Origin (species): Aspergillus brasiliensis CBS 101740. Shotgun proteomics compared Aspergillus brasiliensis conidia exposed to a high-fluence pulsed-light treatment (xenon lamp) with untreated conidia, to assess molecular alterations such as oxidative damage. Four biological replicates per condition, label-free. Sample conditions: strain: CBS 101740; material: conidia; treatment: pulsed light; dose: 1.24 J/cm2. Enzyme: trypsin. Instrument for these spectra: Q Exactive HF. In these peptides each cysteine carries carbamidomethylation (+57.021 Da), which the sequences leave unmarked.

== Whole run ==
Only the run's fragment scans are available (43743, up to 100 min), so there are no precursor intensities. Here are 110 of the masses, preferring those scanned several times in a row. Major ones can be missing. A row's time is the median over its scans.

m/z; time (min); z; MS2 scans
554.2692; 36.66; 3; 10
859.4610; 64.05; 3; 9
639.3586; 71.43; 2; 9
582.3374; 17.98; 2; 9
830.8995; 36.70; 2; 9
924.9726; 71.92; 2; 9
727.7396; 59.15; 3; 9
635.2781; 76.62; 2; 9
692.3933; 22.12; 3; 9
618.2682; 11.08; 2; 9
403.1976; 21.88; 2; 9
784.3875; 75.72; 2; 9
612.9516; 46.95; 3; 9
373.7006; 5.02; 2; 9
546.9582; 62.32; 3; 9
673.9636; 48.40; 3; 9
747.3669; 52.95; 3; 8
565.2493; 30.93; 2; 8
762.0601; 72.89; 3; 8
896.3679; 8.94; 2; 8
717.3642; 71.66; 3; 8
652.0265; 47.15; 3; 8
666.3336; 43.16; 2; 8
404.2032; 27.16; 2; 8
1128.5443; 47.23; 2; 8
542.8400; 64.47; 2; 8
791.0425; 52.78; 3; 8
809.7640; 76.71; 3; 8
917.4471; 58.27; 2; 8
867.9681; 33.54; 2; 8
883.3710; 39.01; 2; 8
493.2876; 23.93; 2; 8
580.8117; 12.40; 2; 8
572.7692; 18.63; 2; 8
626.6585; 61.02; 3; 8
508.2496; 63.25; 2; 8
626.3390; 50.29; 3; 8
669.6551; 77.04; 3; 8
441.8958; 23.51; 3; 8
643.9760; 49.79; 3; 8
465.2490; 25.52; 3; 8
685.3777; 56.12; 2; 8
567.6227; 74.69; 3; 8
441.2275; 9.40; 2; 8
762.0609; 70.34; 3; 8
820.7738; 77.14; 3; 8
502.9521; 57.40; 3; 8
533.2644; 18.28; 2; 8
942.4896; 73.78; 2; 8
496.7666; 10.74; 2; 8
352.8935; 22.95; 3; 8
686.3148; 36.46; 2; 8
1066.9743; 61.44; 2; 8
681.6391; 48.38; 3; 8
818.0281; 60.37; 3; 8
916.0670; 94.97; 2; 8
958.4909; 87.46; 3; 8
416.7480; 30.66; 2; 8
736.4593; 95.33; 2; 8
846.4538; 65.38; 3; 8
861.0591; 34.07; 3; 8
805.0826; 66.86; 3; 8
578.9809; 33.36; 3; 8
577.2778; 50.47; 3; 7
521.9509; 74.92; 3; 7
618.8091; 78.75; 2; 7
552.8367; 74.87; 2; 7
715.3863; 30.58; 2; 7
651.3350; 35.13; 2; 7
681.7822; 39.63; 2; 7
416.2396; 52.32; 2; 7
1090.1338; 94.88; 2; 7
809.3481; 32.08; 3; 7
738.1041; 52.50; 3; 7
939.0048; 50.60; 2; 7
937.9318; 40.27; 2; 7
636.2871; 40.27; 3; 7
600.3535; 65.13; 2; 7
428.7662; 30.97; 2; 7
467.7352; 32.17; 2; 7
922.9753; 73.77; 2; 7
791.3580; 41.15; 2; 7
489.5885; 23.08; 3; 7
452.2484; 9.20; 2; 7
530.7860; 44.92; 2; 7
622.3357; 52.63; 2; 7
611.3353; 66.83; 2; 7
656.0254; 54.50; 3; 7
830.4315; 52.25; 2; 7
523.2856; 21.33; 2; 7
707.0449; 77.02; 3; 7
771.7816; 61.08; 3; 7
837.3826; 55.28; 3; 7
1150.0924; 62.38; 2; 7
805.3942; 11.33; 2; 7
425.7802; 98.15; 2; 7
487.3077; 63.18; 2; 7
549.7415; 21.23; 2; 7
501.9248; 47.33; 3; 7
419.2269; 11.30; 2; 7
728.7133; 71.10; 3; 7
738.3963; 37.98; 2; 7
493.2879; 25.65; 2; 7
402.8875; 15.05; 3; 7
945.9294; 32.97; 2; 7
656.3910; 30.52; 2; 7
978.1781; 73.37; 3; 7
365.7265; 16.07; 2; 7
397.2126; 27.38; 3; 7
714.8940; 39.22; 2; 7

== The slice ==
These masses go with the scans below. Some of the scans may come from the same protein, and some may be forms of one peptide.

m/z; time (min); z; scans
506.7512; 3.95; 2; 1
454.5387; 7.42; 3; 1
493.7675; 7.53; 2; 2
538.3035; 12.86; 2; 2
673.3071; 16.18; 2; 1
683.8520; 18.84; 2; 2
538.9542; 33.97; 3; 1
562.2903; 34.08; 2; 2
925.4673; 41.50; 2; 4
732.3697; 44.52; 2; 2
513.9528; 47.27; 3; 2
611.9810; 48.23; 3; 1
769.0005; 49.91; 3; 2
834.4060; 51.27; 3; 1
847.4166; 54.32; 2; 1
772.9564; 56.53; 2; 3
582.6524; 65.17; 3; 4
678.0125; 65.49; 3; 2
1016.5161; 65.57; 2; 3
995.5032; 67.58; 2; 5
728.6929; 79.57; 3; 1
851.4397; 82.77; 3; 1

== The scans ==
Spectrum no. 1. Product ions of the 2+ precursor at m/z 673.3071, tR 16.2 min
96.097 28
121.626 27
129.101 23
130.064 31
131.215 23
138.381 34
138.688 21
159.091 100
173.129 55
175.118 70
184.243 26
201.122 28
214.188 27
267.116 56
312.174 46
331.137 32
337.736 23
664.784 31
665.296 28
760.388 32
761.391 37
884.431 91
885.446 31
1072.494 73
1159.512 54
Marked peaks:
mz,ion
159.091,W immonium
175.118,y1
312.174,y2
331.137,b3
664.784,prec-NH3²⁺
884.431,y9
1072.494,y11
1159.512,y12
Best hit: WSGMGSSGNAVHR, very strong, 99%
Source protein: CENP-V/GFA domain-containing protein (ASPBRDRAFT_131017, A0A1L9UD32)

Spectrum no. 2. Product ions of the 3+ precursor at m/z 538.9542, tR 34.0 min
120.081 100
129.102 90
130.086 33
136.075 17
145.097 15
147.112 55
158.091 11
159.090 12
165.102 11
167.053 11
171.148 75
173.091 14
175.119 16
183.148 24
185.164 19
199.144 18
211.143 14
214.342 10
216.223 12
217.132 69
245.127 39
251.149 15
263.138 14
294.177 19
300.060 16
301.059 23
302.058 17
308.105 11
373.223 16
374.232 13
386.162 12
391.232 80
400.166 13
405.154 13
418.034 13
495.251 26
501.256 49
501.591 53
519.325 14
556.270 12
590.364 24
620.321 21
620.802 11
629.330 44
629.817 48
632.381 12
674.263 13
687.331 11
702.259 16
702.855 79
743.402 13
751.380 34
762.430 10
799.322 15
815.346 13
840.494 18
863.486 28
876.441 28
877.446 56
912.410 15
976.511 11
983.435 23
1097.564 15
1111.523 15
Marked peaks:
mz,ion
120.081,F immonium
129.102,y1-H2O
130.086,y1-NH3
147.112,y1
183.148,a2
211.143,b2
294.177,y2
373.223,y3-H2O
391.232,y3
405.154,int. PFC
501.256,y12³⁺
501.591,y12³⁺ isotope
519.325,y4
590.364,y5
620.321,y10-H2O²⁺
620.802,y10-NH3²⁺
702.855,y11²⁺
751.380,y12²⁺
840.494,y7
912.410,b7
Best hit: LPFCQEHLAKPFK, very strong, 99%
Source protein: CENP-V/GFA domain-containing protein (ASPBRDRAFT_131017, A0A1L9UD32)

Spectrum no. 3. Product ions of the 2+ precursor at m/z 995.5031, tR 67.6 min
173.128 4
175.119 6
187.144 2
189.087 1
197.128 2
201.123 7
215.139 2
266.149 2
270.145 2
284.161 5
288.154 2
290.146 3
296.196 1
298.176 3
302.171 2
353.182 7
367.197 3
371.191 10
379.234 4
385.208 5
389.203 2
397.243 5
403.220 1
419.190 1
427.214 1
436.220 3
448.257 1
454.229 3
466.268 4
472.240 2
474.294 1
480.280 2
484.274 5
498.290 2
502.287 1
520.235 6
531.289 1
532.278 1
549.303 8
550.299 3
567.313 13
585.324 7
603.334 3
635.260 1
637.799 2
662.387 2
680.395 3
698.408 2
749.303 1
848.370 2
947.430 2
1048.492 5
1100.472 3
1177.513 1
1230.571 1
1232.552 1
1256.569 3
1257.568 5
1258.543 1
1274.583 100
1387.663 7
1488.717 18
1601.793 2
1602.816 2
Marked peaks: no ion series assigned
Best hit: none found

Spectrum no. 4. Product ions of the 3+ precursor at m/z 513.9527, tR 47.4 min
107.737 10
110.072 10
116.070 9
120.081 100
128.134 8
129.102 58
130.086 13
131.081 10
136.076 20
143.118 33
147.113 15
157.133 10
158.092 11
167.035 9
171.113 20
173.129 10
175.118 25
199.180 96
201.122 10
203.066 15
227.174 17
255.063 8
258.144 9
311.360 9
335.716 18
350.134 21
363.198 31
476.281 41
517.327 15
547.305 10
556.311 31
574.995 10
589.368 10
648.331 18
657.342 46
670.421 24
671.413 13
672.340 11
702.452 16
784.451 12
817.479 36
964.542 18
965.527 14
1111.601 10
Marked peaks:
mz,ion
120.081,F immonium
129.102,y1-H2O
130.086,y1-NH3
147.113,y1
173.129,int. LS-CO
199.180,a2
201.122,int. LS
203.066,int. SD
227.174,b2
258.144,y2-H2O
350.134,int. SDF
517.327,y4
547.305,y9-H2O²⁺
556.311,y9²⁺
648.331,y11-H2O²⁺
657.342,y11²⁺
702.452,y6
817.479,y7
964.542,y8
1111.601,y9
Best hit: LLSDFFDGKKLEK, very strong, 99%
Source protein: Endoplasmic reticulum chaperone BIP (ASPBRDRAFT_42852, A0A1L9UIM5)

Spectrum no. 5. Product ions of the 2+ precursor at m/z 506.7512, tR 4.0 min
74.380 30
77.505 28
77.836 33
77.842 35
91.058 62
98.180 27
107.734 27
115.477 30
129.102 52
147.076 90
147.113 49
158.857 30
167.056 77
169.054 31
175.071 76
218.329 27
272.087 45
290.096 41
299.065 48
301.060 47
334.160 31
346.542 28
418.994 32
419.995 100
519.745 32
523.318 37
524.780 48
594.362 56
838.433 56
Marked peaks:
mz,ion
129.102,y1-H2O
147.076,a2
147.113,y1
175.071,b2
272.087,b3-H2O
290.096,b3
523.318,y4
594.362,y5
838.433,y7
Best hit: SSDEAFTKK, very strong, 99%
Source protein: Endoplasmic reticulum chaperone BIP (ASPBRDRAFT_42852, A0A1L9UIM5)

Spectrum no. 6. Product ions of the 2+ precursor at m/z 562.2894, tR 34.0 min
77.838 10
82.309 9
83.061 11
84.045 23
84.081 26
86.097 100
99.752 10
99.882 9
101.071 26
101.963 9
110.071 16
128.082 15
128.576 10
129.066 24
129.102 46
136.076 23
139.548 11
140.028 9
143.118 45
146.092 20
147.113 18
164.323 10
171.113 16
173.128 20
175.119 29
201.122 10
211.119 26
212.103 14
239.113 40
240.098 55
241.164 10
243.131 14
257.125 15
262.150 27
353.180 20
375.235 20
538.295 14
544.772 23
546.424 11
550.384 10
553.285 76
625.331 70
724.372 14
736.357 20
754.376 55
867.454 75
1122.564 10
Marked peaks:
mz,ion
84.045,E-H2O immonium
86.097,L/I immonium
101.071,a1
136.076,Y immonium
173.128,int. IS-CO
175.119,y1
201.122,int. IS
239.113,b2-H2O
240.098,b2-NH3
257.125,b2
262.150,y2
353.180,b3-NH3
375.235,y3
538.295,y4
553.285,prec-H2O²⁺
625.331,y5
736.357,y6-H2O
754.376,y6
867.454,y7
Best hit: QQLESYISR, very strong, 99%
Source protein: Endoplasmic reticulum chaperone BIP (ASPBRDRAFT_42852, A0A1L9UIM5)

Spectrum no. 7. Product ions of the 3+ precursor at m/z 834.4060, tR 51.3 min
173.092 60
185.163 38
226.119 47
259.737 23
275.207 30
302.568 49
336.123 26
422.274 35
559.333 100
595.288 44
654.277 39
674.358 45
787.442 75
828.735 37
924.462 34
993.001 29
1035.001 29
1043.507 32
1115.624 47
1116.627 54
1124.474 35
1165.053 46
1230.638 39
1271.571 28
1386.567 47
Marked peaks:
mz,ion
173.092,b2
226.119,b3-H2O
275.207,y2
422.274,y3
559.333,y4
654.277,b7
674.358,y5
787.442,y6
828.735,prec-NH3³⁺
924.462,y16²⁺
993.001,y17²⁺
1035.001,y18-NH3²⁺
1043.507,y18²⁺
1115.624,y9
1116.627,y9 isotope
1124.474,b12
1165.053,y21²⁺
1230.638,y10
1271.571,b13
1386.567,b14
Best hit: ATAGDTHLGGQDFDTNLLDHFKK, very strong, 99%
Source protein: Endoplasmic reticulum chaperone BIP (ASPBRDRAFT_42852, A0A1L9UIM5)

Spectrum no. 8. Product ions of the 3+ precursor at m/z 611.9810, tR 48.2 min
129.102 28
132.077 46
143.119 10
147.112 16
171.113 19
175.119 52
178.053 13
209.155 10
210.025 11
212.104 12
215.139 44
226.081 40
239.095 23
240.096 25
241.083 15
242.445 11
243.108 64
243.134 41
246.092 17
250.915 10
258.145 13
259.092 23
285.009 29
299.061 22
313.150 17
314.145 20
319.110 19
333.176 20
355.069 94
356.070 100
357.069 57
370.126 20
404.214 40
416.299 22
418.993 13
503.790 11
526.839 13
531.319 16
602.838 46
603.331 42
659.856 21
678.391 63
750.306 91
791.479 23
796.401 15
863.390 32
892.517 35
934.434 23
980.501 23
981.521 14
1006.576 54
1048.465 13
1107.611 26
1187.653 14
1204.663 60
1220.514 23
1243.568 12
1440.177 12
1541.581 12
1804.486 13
Marked peaks:
mz,ion
175.119,y1
226.081,b2-NH3
243.108,b2
313.150,int. NPT
314.145,b3
416.299,y3
503.790,y8²⁺
531.319,y4
602.838,y10²⁺
659.856,y11²⁺
678.391,y5
791.479,y6
796.401,y14²⁺
892.517,y7
1006.576,y8
1107.611,y9
1187.653,y10-NH3
1204.663,y10
Best hit: NQAAMNPTNTIFDIKR, very strong, 99%
Source protein: Endoplasmic reticulum chaperone BIP (ASPBRDRAFT_42852, A0A1L9UIM5)

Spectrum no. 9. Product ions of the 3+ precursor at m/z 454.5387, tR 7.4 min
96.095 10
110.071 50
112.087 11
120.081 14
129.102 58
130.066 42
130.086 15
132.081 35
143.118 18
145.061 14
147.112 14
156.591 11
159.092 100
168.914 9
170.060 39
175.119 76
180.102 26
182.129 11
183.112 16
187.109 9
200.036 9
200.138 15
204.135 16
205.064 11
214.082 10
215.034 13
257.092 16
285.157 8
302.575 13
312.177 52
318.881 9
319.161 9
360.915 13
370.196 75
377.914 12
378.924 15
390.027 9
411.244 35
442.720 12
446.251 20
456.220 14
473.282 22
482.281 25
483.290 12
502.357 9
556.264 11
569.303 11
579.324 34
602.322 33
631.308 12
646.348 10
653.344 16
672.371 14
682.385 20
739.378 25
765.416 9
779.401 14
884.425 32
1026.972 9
Against scan 1, this peptide measures about 15.99 Da heavier. Recurring here: that scan's y1, y2 and y9.
Marked peaks:
mz,ion
110.071,H immonium
112.087,R-NH3 immonium
156.591,y2²⁺
159.092,W immonium
175.119,y1
285.157,int. NAV
312.177,y2
411.244,y3
442.720,y9²⁺
482.281,y4
653.344,y6
884.425,y9
Best hit: WSGM(ox)GSSGNAVHR, very strong, 99%
Source protein: CENP-V/GFA domain-containing protein (ASPBRDRAFT_131017, A0A1L9UD32)
Probable second peptide in the scan: QVIIHDGK (2+), giving y1 147.112, y2 204.135, y3 319.161, y4 456.220, y5 569.303, y6 682.385

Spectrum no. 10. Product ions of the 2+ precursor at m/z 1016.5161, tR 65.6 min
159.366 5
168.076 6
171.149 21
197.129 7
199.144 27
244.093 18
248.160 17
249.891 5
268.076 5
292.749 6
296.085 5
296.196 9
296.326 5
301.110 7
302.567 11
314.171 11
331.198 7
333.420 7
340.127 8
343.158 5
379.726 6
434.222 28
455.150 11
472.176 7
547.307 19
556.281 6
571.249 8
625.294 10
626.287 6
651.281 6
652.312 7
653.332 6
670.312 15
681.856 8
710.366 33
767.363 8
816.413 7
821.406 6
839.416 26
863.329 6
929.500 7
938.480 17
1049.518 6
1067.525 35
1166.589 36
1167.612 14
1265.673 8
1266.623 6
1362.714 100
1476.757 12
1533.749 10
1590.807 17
Marked peaks:
mz,ion
171.149,a2
197.129,int. PV
199.144,b2
244.093,int. DQ
248.160,y2
296.196,int. PVV
314.171,b3
343.158,int. VDQ
434.222,y4
547.307,y5
556.281,b6
652.312,b7-H2O
670.312,b7
681.856,y12²⁺
710.366,y6
767.363,b8
821.406,y7-H2O
839.416,y7
938.480,y8
1049.518,y9-H2O
1067.525,y9
1166.589,y10
1265.673,y11
1362.714,y12
1476.757,y13
1590.807,y15
Best hit: VVDQGGNPVVEVEYLGETK, very strong, 99%
Source protein: Endoplasmic reticulum chaperone BIP (ASPBRDRAFT_42852, A0A1L9UIM5)

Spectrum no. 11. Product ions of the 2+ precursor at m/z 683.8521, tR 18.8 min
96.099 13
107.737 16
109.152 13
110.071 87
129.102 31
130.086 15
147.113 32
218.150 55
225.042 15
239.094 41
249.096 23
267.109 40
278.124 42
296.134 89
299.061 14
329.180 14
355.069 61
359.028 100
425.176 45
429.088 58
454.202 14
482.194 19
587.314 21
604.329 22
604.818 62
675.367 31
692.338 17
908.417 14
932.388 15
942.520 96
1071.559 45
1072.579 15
Marked peaks:
mz,ion
110.071,H immonium
129.102,y1-H2O
130.086,y1-NH3
147.113,y1
218.150,y2
249.096,int. HE-H2O
267.109,int. HE
278.124,b3-H2O
296.134,b3
329.180,y3-H2O
425.176,b4
454.202,a5
482.194,b5
604.329,y6
604.818,y12²⁺
675.367,y7
692.338,b7
942.520,y10
1071.559,y11
Best hit: SAHEGPIAGSLEAK, very strong, 99%
Source protein: Mitochondrial outer membrane protein porin (ASPBRDRAFT_31085, A0A1L9UIC0)

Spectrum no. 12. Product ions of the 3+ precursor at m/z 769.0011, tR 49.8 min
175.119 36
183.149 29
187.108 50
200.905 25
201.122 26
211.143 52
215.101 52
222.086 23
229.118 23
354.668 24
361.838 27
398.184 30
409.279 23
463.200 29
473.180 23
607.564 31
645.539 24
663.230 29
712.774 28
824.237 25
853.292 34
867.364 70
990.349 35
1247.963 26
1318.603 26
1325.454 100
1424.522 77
Marked peaks:
mz,ion
175.119,y1
183.149,int. PL-CO
187.108,a2
201.122,int. VE-CO
211.143,int. PL
215.101,b2
229.118,int. VE
409.279,int. PLVV
463.200,y3
663.230,y10²⁺
712.774,y11²⁺
853.292,y6
867.364,y14²⁺
990.349,y7
1325.454,y10
1424.522,y11
Best hit: VDVEEPLVVGYDHCDDCQR, strong, 90%
Source protein: CENP-V/GFA domain-containing protein (ASPBRDRAFT_131017, A0A1L9UD32)

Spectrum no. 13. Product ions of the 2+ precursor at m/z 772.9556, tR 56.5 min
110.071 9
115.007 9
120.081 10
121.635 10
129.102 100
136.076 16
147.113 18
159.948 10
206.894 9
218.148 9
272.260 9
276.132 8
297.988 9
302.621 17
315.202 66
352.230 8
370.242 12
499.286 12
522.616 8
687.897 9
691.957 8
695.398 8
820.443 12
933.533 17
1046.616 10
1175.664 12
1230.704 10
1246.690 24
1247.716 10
Marked peaks:
mz,ion
129.102,y1-H2O
136.076,Y immonium
147.113,y1
218.148,y2
315.202,y3
352.230,b4-H2O
370.242,b4
499.286,b5
687.897,y12²⁺
820.443,y7
933.533,y8
1046.616,y9
1175.664,y10
1230.704,b11
1246.690,y11
Best hit: GLKAEILTQYLPAK, very strong, 99%
Source protein: Mitochondrial outer membrane protein porin (ASPBRDRAFT_31085, A0A1L9UIC0)

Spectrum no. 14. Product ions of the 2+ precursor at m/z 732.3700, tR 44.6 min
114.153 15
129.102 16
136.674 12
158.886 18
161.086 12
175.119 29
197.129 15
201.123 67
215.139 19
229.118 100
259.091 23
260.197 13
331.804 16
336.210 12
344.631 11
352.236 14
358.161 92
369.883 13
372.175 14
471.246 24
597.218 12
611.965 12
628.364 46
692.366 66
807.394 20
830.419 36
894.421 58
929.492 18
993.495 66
Marked peaks:
mz,ion
129.102,y1-H2O
201.123,a2
229.118,b2
259.091,int. EE
260.197,y2
358.161,b3
372.175,int. EEI
471.246,b4
628.364,y6-CH4SO
692.366,y6
807.394,y7
894.421,y8
929.492,y9-CH4SO
993.495,y9
Best hit: VEEIVSDPTM(ox)SLK, very strong, 99%
Source protein: Endoplasmic reticulum chaperone BIP (ASPBRDRAFT_42852, A0A1L9UIM5)

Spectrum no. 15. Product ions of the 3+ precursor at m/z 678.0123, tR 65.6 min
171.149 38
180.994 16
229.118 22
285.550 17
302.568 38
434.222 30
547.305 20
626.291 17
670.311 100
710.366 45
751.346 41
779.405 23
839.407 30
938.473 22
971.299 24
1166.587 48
Same neutral mass as scan 10, at another charge and at about the same time. Shared peaks include that scan's b7, y4, y5, y6, y7, y8 and y10.
Marked peaks:
mz,ion
171.149,a2
229.118,int. VE
434.222,y4
547.305,y5
670.311,b7
710.366,y6
839.407,y7
938.473,y8
1166.587,y10
Best hit: VVDQGGNPVVEVEYLGETK, strong, 90%
Source protein: Endoplasmic reticulum chaperone BIP (ASPBRDRAFT_42852, A0A1L9UIM5)

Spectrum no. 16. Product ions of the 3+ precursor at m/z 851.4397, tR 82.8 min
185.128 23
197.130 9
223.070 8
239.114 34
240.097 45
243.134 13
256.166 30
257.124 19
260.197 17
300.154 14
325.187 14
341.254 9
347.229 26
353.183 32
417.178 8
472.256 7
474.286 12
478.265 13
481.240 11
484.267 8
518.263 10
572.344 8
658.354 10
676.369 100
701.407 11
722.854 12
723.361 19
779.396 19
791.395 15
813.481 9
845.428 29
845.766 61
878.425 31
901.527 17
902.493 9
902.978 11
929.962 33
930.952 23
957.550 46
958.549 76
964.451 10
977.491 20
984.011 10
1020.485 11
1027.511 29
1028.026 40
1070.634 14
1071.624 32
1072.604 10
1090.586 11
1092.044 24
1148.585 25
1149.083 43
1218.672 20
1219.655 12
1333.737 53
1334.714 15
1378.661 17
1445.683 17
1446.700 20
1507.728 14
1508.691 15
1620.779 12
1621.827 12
Marked peaks:
mz,ion
239.114,b2-H2O
240.097,b2-NH3
243.134,int. LE
257.124,b2
260.197,y2
347.229,y3
353.183,b3-NH3
417.178,int. PTMS
478.265,y4
481.240,b4-H2O
658.354,y6-H2O
676.369,y6
722.854,b12-H2O²⁺
723.361,b12-NH3²⁺
779.396,b13-H2O²⁺
791.395,y7
845.428,prec-H2O³⁺
845.766,prec-NH3³⁺
878.425,y8
902.493,y16²⁺
929.962,b16-H2O²⁺
977.491,y9
984.011,y17²⁺
1027.511,y18²⁺
1090.586,y10
1092.044,y19²⁺
1148.585,y20²⁺
1149.083,y20²⁺ isotope
1445.683,b12-NH3
Best hit: QQLESYISRVEEIVSDPTMSLK, very strong, 99%
Source protein: Endoplasmic reticulum chaperone BIP (ASPBRDRAFT_42852, A0A1L9UIM5)

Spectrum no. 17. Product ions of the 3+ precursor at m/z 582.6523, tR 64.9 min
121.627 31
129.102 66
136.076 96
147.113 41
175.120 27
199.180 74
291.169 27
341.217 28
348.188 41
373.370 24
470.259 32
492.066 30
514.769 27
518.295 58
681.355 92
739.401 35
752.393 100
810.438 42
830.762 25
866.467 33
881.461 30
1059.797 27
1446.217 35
Marked peaks:
mz,ion
129.102,y1-H2O
136.076,Y immonium
147.113,y1
199.180,a2
291.169,y3
341.217,b3
348.188,y4
470.259,b4
518.295,y6
681.355,y7
739.401,b7
752.393,y8
810.438,b8
881.461,b9
Best hit: IINEPTAAAIAYGLGSGK, very strong, 99%
Source protein: Endoplasmic reticulum chaperone BIP (ASPBRDRAFT_42852, A0A1L9UIM5)

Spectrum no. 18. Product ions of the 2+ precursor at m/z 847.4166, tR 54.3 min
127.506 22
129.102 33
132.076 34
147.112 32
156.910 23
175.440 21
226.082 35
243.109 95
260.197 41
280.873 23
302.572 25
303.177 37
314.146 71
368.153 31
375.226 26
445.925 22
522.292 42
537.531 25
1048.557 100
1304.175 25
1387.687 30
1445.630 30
Marked peaks:
mz,ion
129.102,y1-H2O
147.112,y1
226.082,b2-NH3
243.109,b2
260.197,y2
314.146,b3
368.153,b4-NH3
375.226,y3
522.292,y4
1048.557,y9
Best hit: NQAAM(ox)NPTNTIFDIK, very strong, 99%
Source protein: Endoplasmic reticulum chaperone BIP (ASPBRDRAFT_42852, A0A1L9UIM5)

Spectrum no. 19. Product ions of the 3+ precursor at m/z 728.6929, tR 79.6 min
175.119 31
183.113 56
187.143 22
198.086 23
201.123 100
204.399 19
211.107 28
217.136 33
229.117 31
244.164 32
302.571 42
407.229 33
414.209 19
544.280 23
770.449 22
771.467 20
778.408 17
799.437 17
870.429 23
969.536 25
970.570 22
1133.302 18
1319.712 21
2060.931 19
Marked peaks:
mz,ion
201.123,a2
211.107,b2-H2O
229.117,b2
244.164,y2
407.229,y3
414.209,int. LHY
544.280,y4
770.449,y6
870.429,y15²⁺
970.570,y8
1319.712,y11
Best hit: EVNTSGFEDSFTVLLHYPK via the M+1 peak, strong, 85%
Source protein: Gfo/Idh/MocA-like oxidoreductase N-terminal domain-containing protein (ASPBRDRAFT_57958, A0A1L9UAE0)

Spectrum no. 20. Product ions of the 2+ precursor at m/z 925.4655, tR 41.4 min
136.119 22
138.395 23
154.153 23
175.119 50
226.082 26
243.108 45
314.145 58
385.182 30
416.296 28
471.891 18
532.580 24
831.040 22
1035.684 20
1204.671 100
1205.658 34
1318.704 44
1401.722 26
Relative to scan 8, the neutral mass is about 16.00 Da heavier. Shared peaks include scan 8's b2, b3, y1, y3 and y10.
Marked peaks:
mz,ion
175.119,y1
226.082,b2-NH3
243.108,b2
314.145,b3
385.182,b4
416.296,y3
1204.671,y10
1318.704,y11
Best hit: NQAAM(ox)NPTNTIFDIKR, strong, 90%
Source protein: Endoplasmic reticulum chaperone BIP (ASPBRDRAFT_42852, A0A1L9UIM5)

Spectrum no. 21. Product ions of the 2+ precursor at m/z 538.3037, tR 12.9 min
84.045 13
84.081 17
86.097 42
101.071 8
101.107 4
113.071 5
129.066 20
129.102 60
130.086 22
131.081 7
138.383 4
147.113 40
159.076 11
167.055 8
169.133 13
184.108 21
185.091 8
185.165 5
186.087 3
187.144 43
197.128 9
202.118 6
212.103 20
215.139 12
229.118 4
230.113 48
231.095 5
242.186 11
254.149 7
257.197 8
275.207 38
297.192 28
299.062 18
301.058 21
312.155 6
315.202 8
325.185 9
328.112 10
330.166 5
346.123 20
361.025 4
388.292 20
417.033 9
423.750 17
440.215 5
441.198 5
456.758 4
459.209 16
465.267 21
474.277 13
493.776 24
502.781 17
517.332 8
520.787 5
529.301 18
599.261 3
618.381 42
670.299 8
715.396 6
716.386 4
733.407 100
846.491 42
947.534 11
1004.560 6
Marked peaks:
mz,ion
84.045,E-H2O immonium
84.081,K-NH3 immonium
86.097,L/I immonium
101.071,a2
101.107,K immonium
129.066,b2
129.102,y1-H2O
130.086,y1-NH3
131.081,int. GT-CO
147.113,y1
159.076,int. GT
187.144,int. TL-CO
197.128,int. TL-H2O
202.118,a3
212.103,b3-H2O
215.139,int. TL
229.118,int. LD
230.113,b3
242.186,int. IK
257.197,y2-H2O
275.207,y2
312.155,int. TLD-H2O
325.185,b4-H2O
328.112,int. DTE-H2O
330.166,int. TLD
346.123,int. DTE
388.292,y3
423.750,y7²⁺
440.215,b5-H2O
459.209,int. LDTE
465.267,y8-H2O²⁺
474.277,y8²⁺
493.776,y9-H2O²⁺
502.781,y9²⁺
517.332,y4
529.301,prec-H2O²⁺
618.381,y5
670.299,b7-H2O
715.396,y6-H2O
716.386,y6-NH3
733.407,y6
846.491,y7
947.534,y8
1004.560,y9
Best hit: AGTLDTEIKK, very strong, 99%
Source protein: CENP-V/GFA domain-containing protein (ASPBRDRAFT_131017, A0A1L9UD32)

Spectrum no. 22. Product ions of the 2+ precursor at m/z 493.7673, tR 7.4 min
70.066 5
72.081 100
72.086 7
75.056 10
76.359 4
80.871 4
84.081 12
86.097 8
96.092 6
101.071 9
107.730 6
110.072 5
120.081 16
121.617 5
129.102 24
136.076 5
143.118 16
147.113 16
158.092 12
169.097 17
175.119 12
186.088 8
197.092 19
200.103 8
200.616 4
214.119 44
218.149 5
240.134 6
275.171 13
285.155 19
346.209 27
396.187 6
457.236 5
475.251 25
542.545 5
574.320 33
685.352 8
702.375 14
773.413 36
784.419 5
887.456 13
Marked peaks:
mz,ion
72.081,V immonium
84.081,K-NH3 immonium
101.071,Q immonium
129.102,y1-H2O
147.113,y1
158.092,int. NA-CO
186.088,int. NA
197.092,b2-NH3
200.103,int. AQ
214.119,b2
218.149,y2
275.171,y3
285.155,b3
346.209,y4
396.187,b4-NH3
457.236,y5-H2O
475.251,y5
574.320,y6
685.352,y7-NH3
702.375,y7
773.413,y8
887.456,y9
Best hit: VNAQVEAGAK, very strong, 99%
Source protein: Mitochondrial outer membrane protein porin (ASPBRDRAFT_31085, A0A1L9UIC0)

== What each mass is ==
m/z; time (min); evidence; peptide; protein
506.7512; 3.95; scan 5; SSDEAFTKK; Endoplasmic reticulum chaperone BIP (A0A1L9UIM5)
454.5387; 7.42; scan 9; WSGM(ox)GSSGNAVHR; CENP-V/GFA domain-containing protein (A0A1L9UD32)
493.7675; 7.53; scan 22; VNAQVEAGAK; Mitochondrial outer membrane protein porin (A0A1L9UIC0)
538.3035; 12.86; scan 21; AGTLDTEIKK; CENP-V/GFA domain-containing protein (A0A1L9UD32)
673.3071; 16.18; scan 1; WSGMGSSGNAVHR; CENP-V/GFA domain-containing protein (A0A1L9UD32)
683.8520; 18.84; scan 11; SAHEGPIAGSLEAK; Mitochondrial outer membrane protein porin (A0A1L9UIC0)
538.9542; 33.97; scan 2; LPFCQEHLAKPFK; CENP-V/GFA domain-containing protein (A0A1L9UD32)
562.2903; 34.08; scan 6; QQLESYISR; Endoplasmic reticulum chaperone BIP (A0A1L9UIM5)
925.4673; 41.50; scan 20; NQAAM(ox)NPTNTIFDIKR; Endoplasmic reticulum chaperone BIP (A0A1L9UIM5)
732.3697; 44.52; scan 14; VEEIVSDPTM(ox)SLK; Endoplasmic reticulum chaperone BIP (A0A1L9UIM5)
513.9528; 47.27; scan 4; LLSDFFDGKKLEK; Endoplasmic reticulum chaperone BIP (A0A1L9UIM5)
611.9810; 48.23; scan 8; NQAAMNPTNTIFDIKR; Endoplasmic reticulum chaperone BIP (A0A1L9UIM5)
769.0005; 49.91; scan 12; VDVEEPLVVGYDHCDDCQR; CENP-V/GFA domain-containing protein (A0A1L9UD32)
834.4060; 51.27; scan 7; ATAGDTHLGGQDFDTNLLDHFKK; Endoplasmic reticulum chaperone BIP (A0A1L9UIM5)
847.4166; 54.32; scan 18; NQAAM(ox)NPTNTIFDIK; Endoplasmic reticulum chaperone BIP (A0A1L9UIM5)
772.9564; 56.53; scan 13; GLKAEILTQYLPAK; Mitochondrial outer membrane protein porin (A0A1L9UIC0)
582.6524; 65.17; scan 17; IINEPTAAAIAYGLGSGK; Endoplasmic reticulum chaperone BIP (A0A1L9UIM5)
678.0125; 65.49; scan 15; VVDQGGNPVVEVEYLGETK; Endoplasmic reticulum chaperone BIP (A0A1L9UIM5)
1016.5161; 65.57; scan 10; VVDQGGNPVVEVEYLGETK; Endoplasmic reticulum chaperone BIP (A0A1L9UIM5)
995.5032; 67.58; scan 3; no label; -
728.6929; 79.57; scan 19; EVNTSGFEDSFTVLLHYPK via the M+1 peak; Gfo/Idh/MocA-like oxidoreductase N-terminal domain-containing protein (A0A1L9UAE0)
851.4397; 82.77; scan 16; QQLESYISRVEEIVSDPTMSLK; Endoplasmic reticulum chaperone BIP (A0A1L9UIM5)

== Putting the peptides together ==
- Scans 1, 2, 9, 12 and 21: 4 peptides of CENP-V/GFA domain-containing protein (ASPBRDRAFT_131017, A0A1L9UD32). These scans cover residues 16-34, 60-72, 97-106 and 120-132 of its 136 residues.
- Scans 4, 5, 6, 7, 8, 10, 14, 15, 16, 17, 18 and 20: 10 peptides of Endoplasmic reticulum chaperone BIP (ASPBRDRAFT_42852, A0A1L9UIM5). These scans cover residues 60-75, 97-115, 175-192, 225-247, 353-365, 532-540 and 545-566 of its 614 residues.
- Scans 11, 13 and 22: 3 peptides of Mitochondrial outer membrane protein porin (ASPBRDRAFT_31085, A0A1L9UIC0). These scans cover residues 48-61, 160-173 and 264-273 of its 350 residues.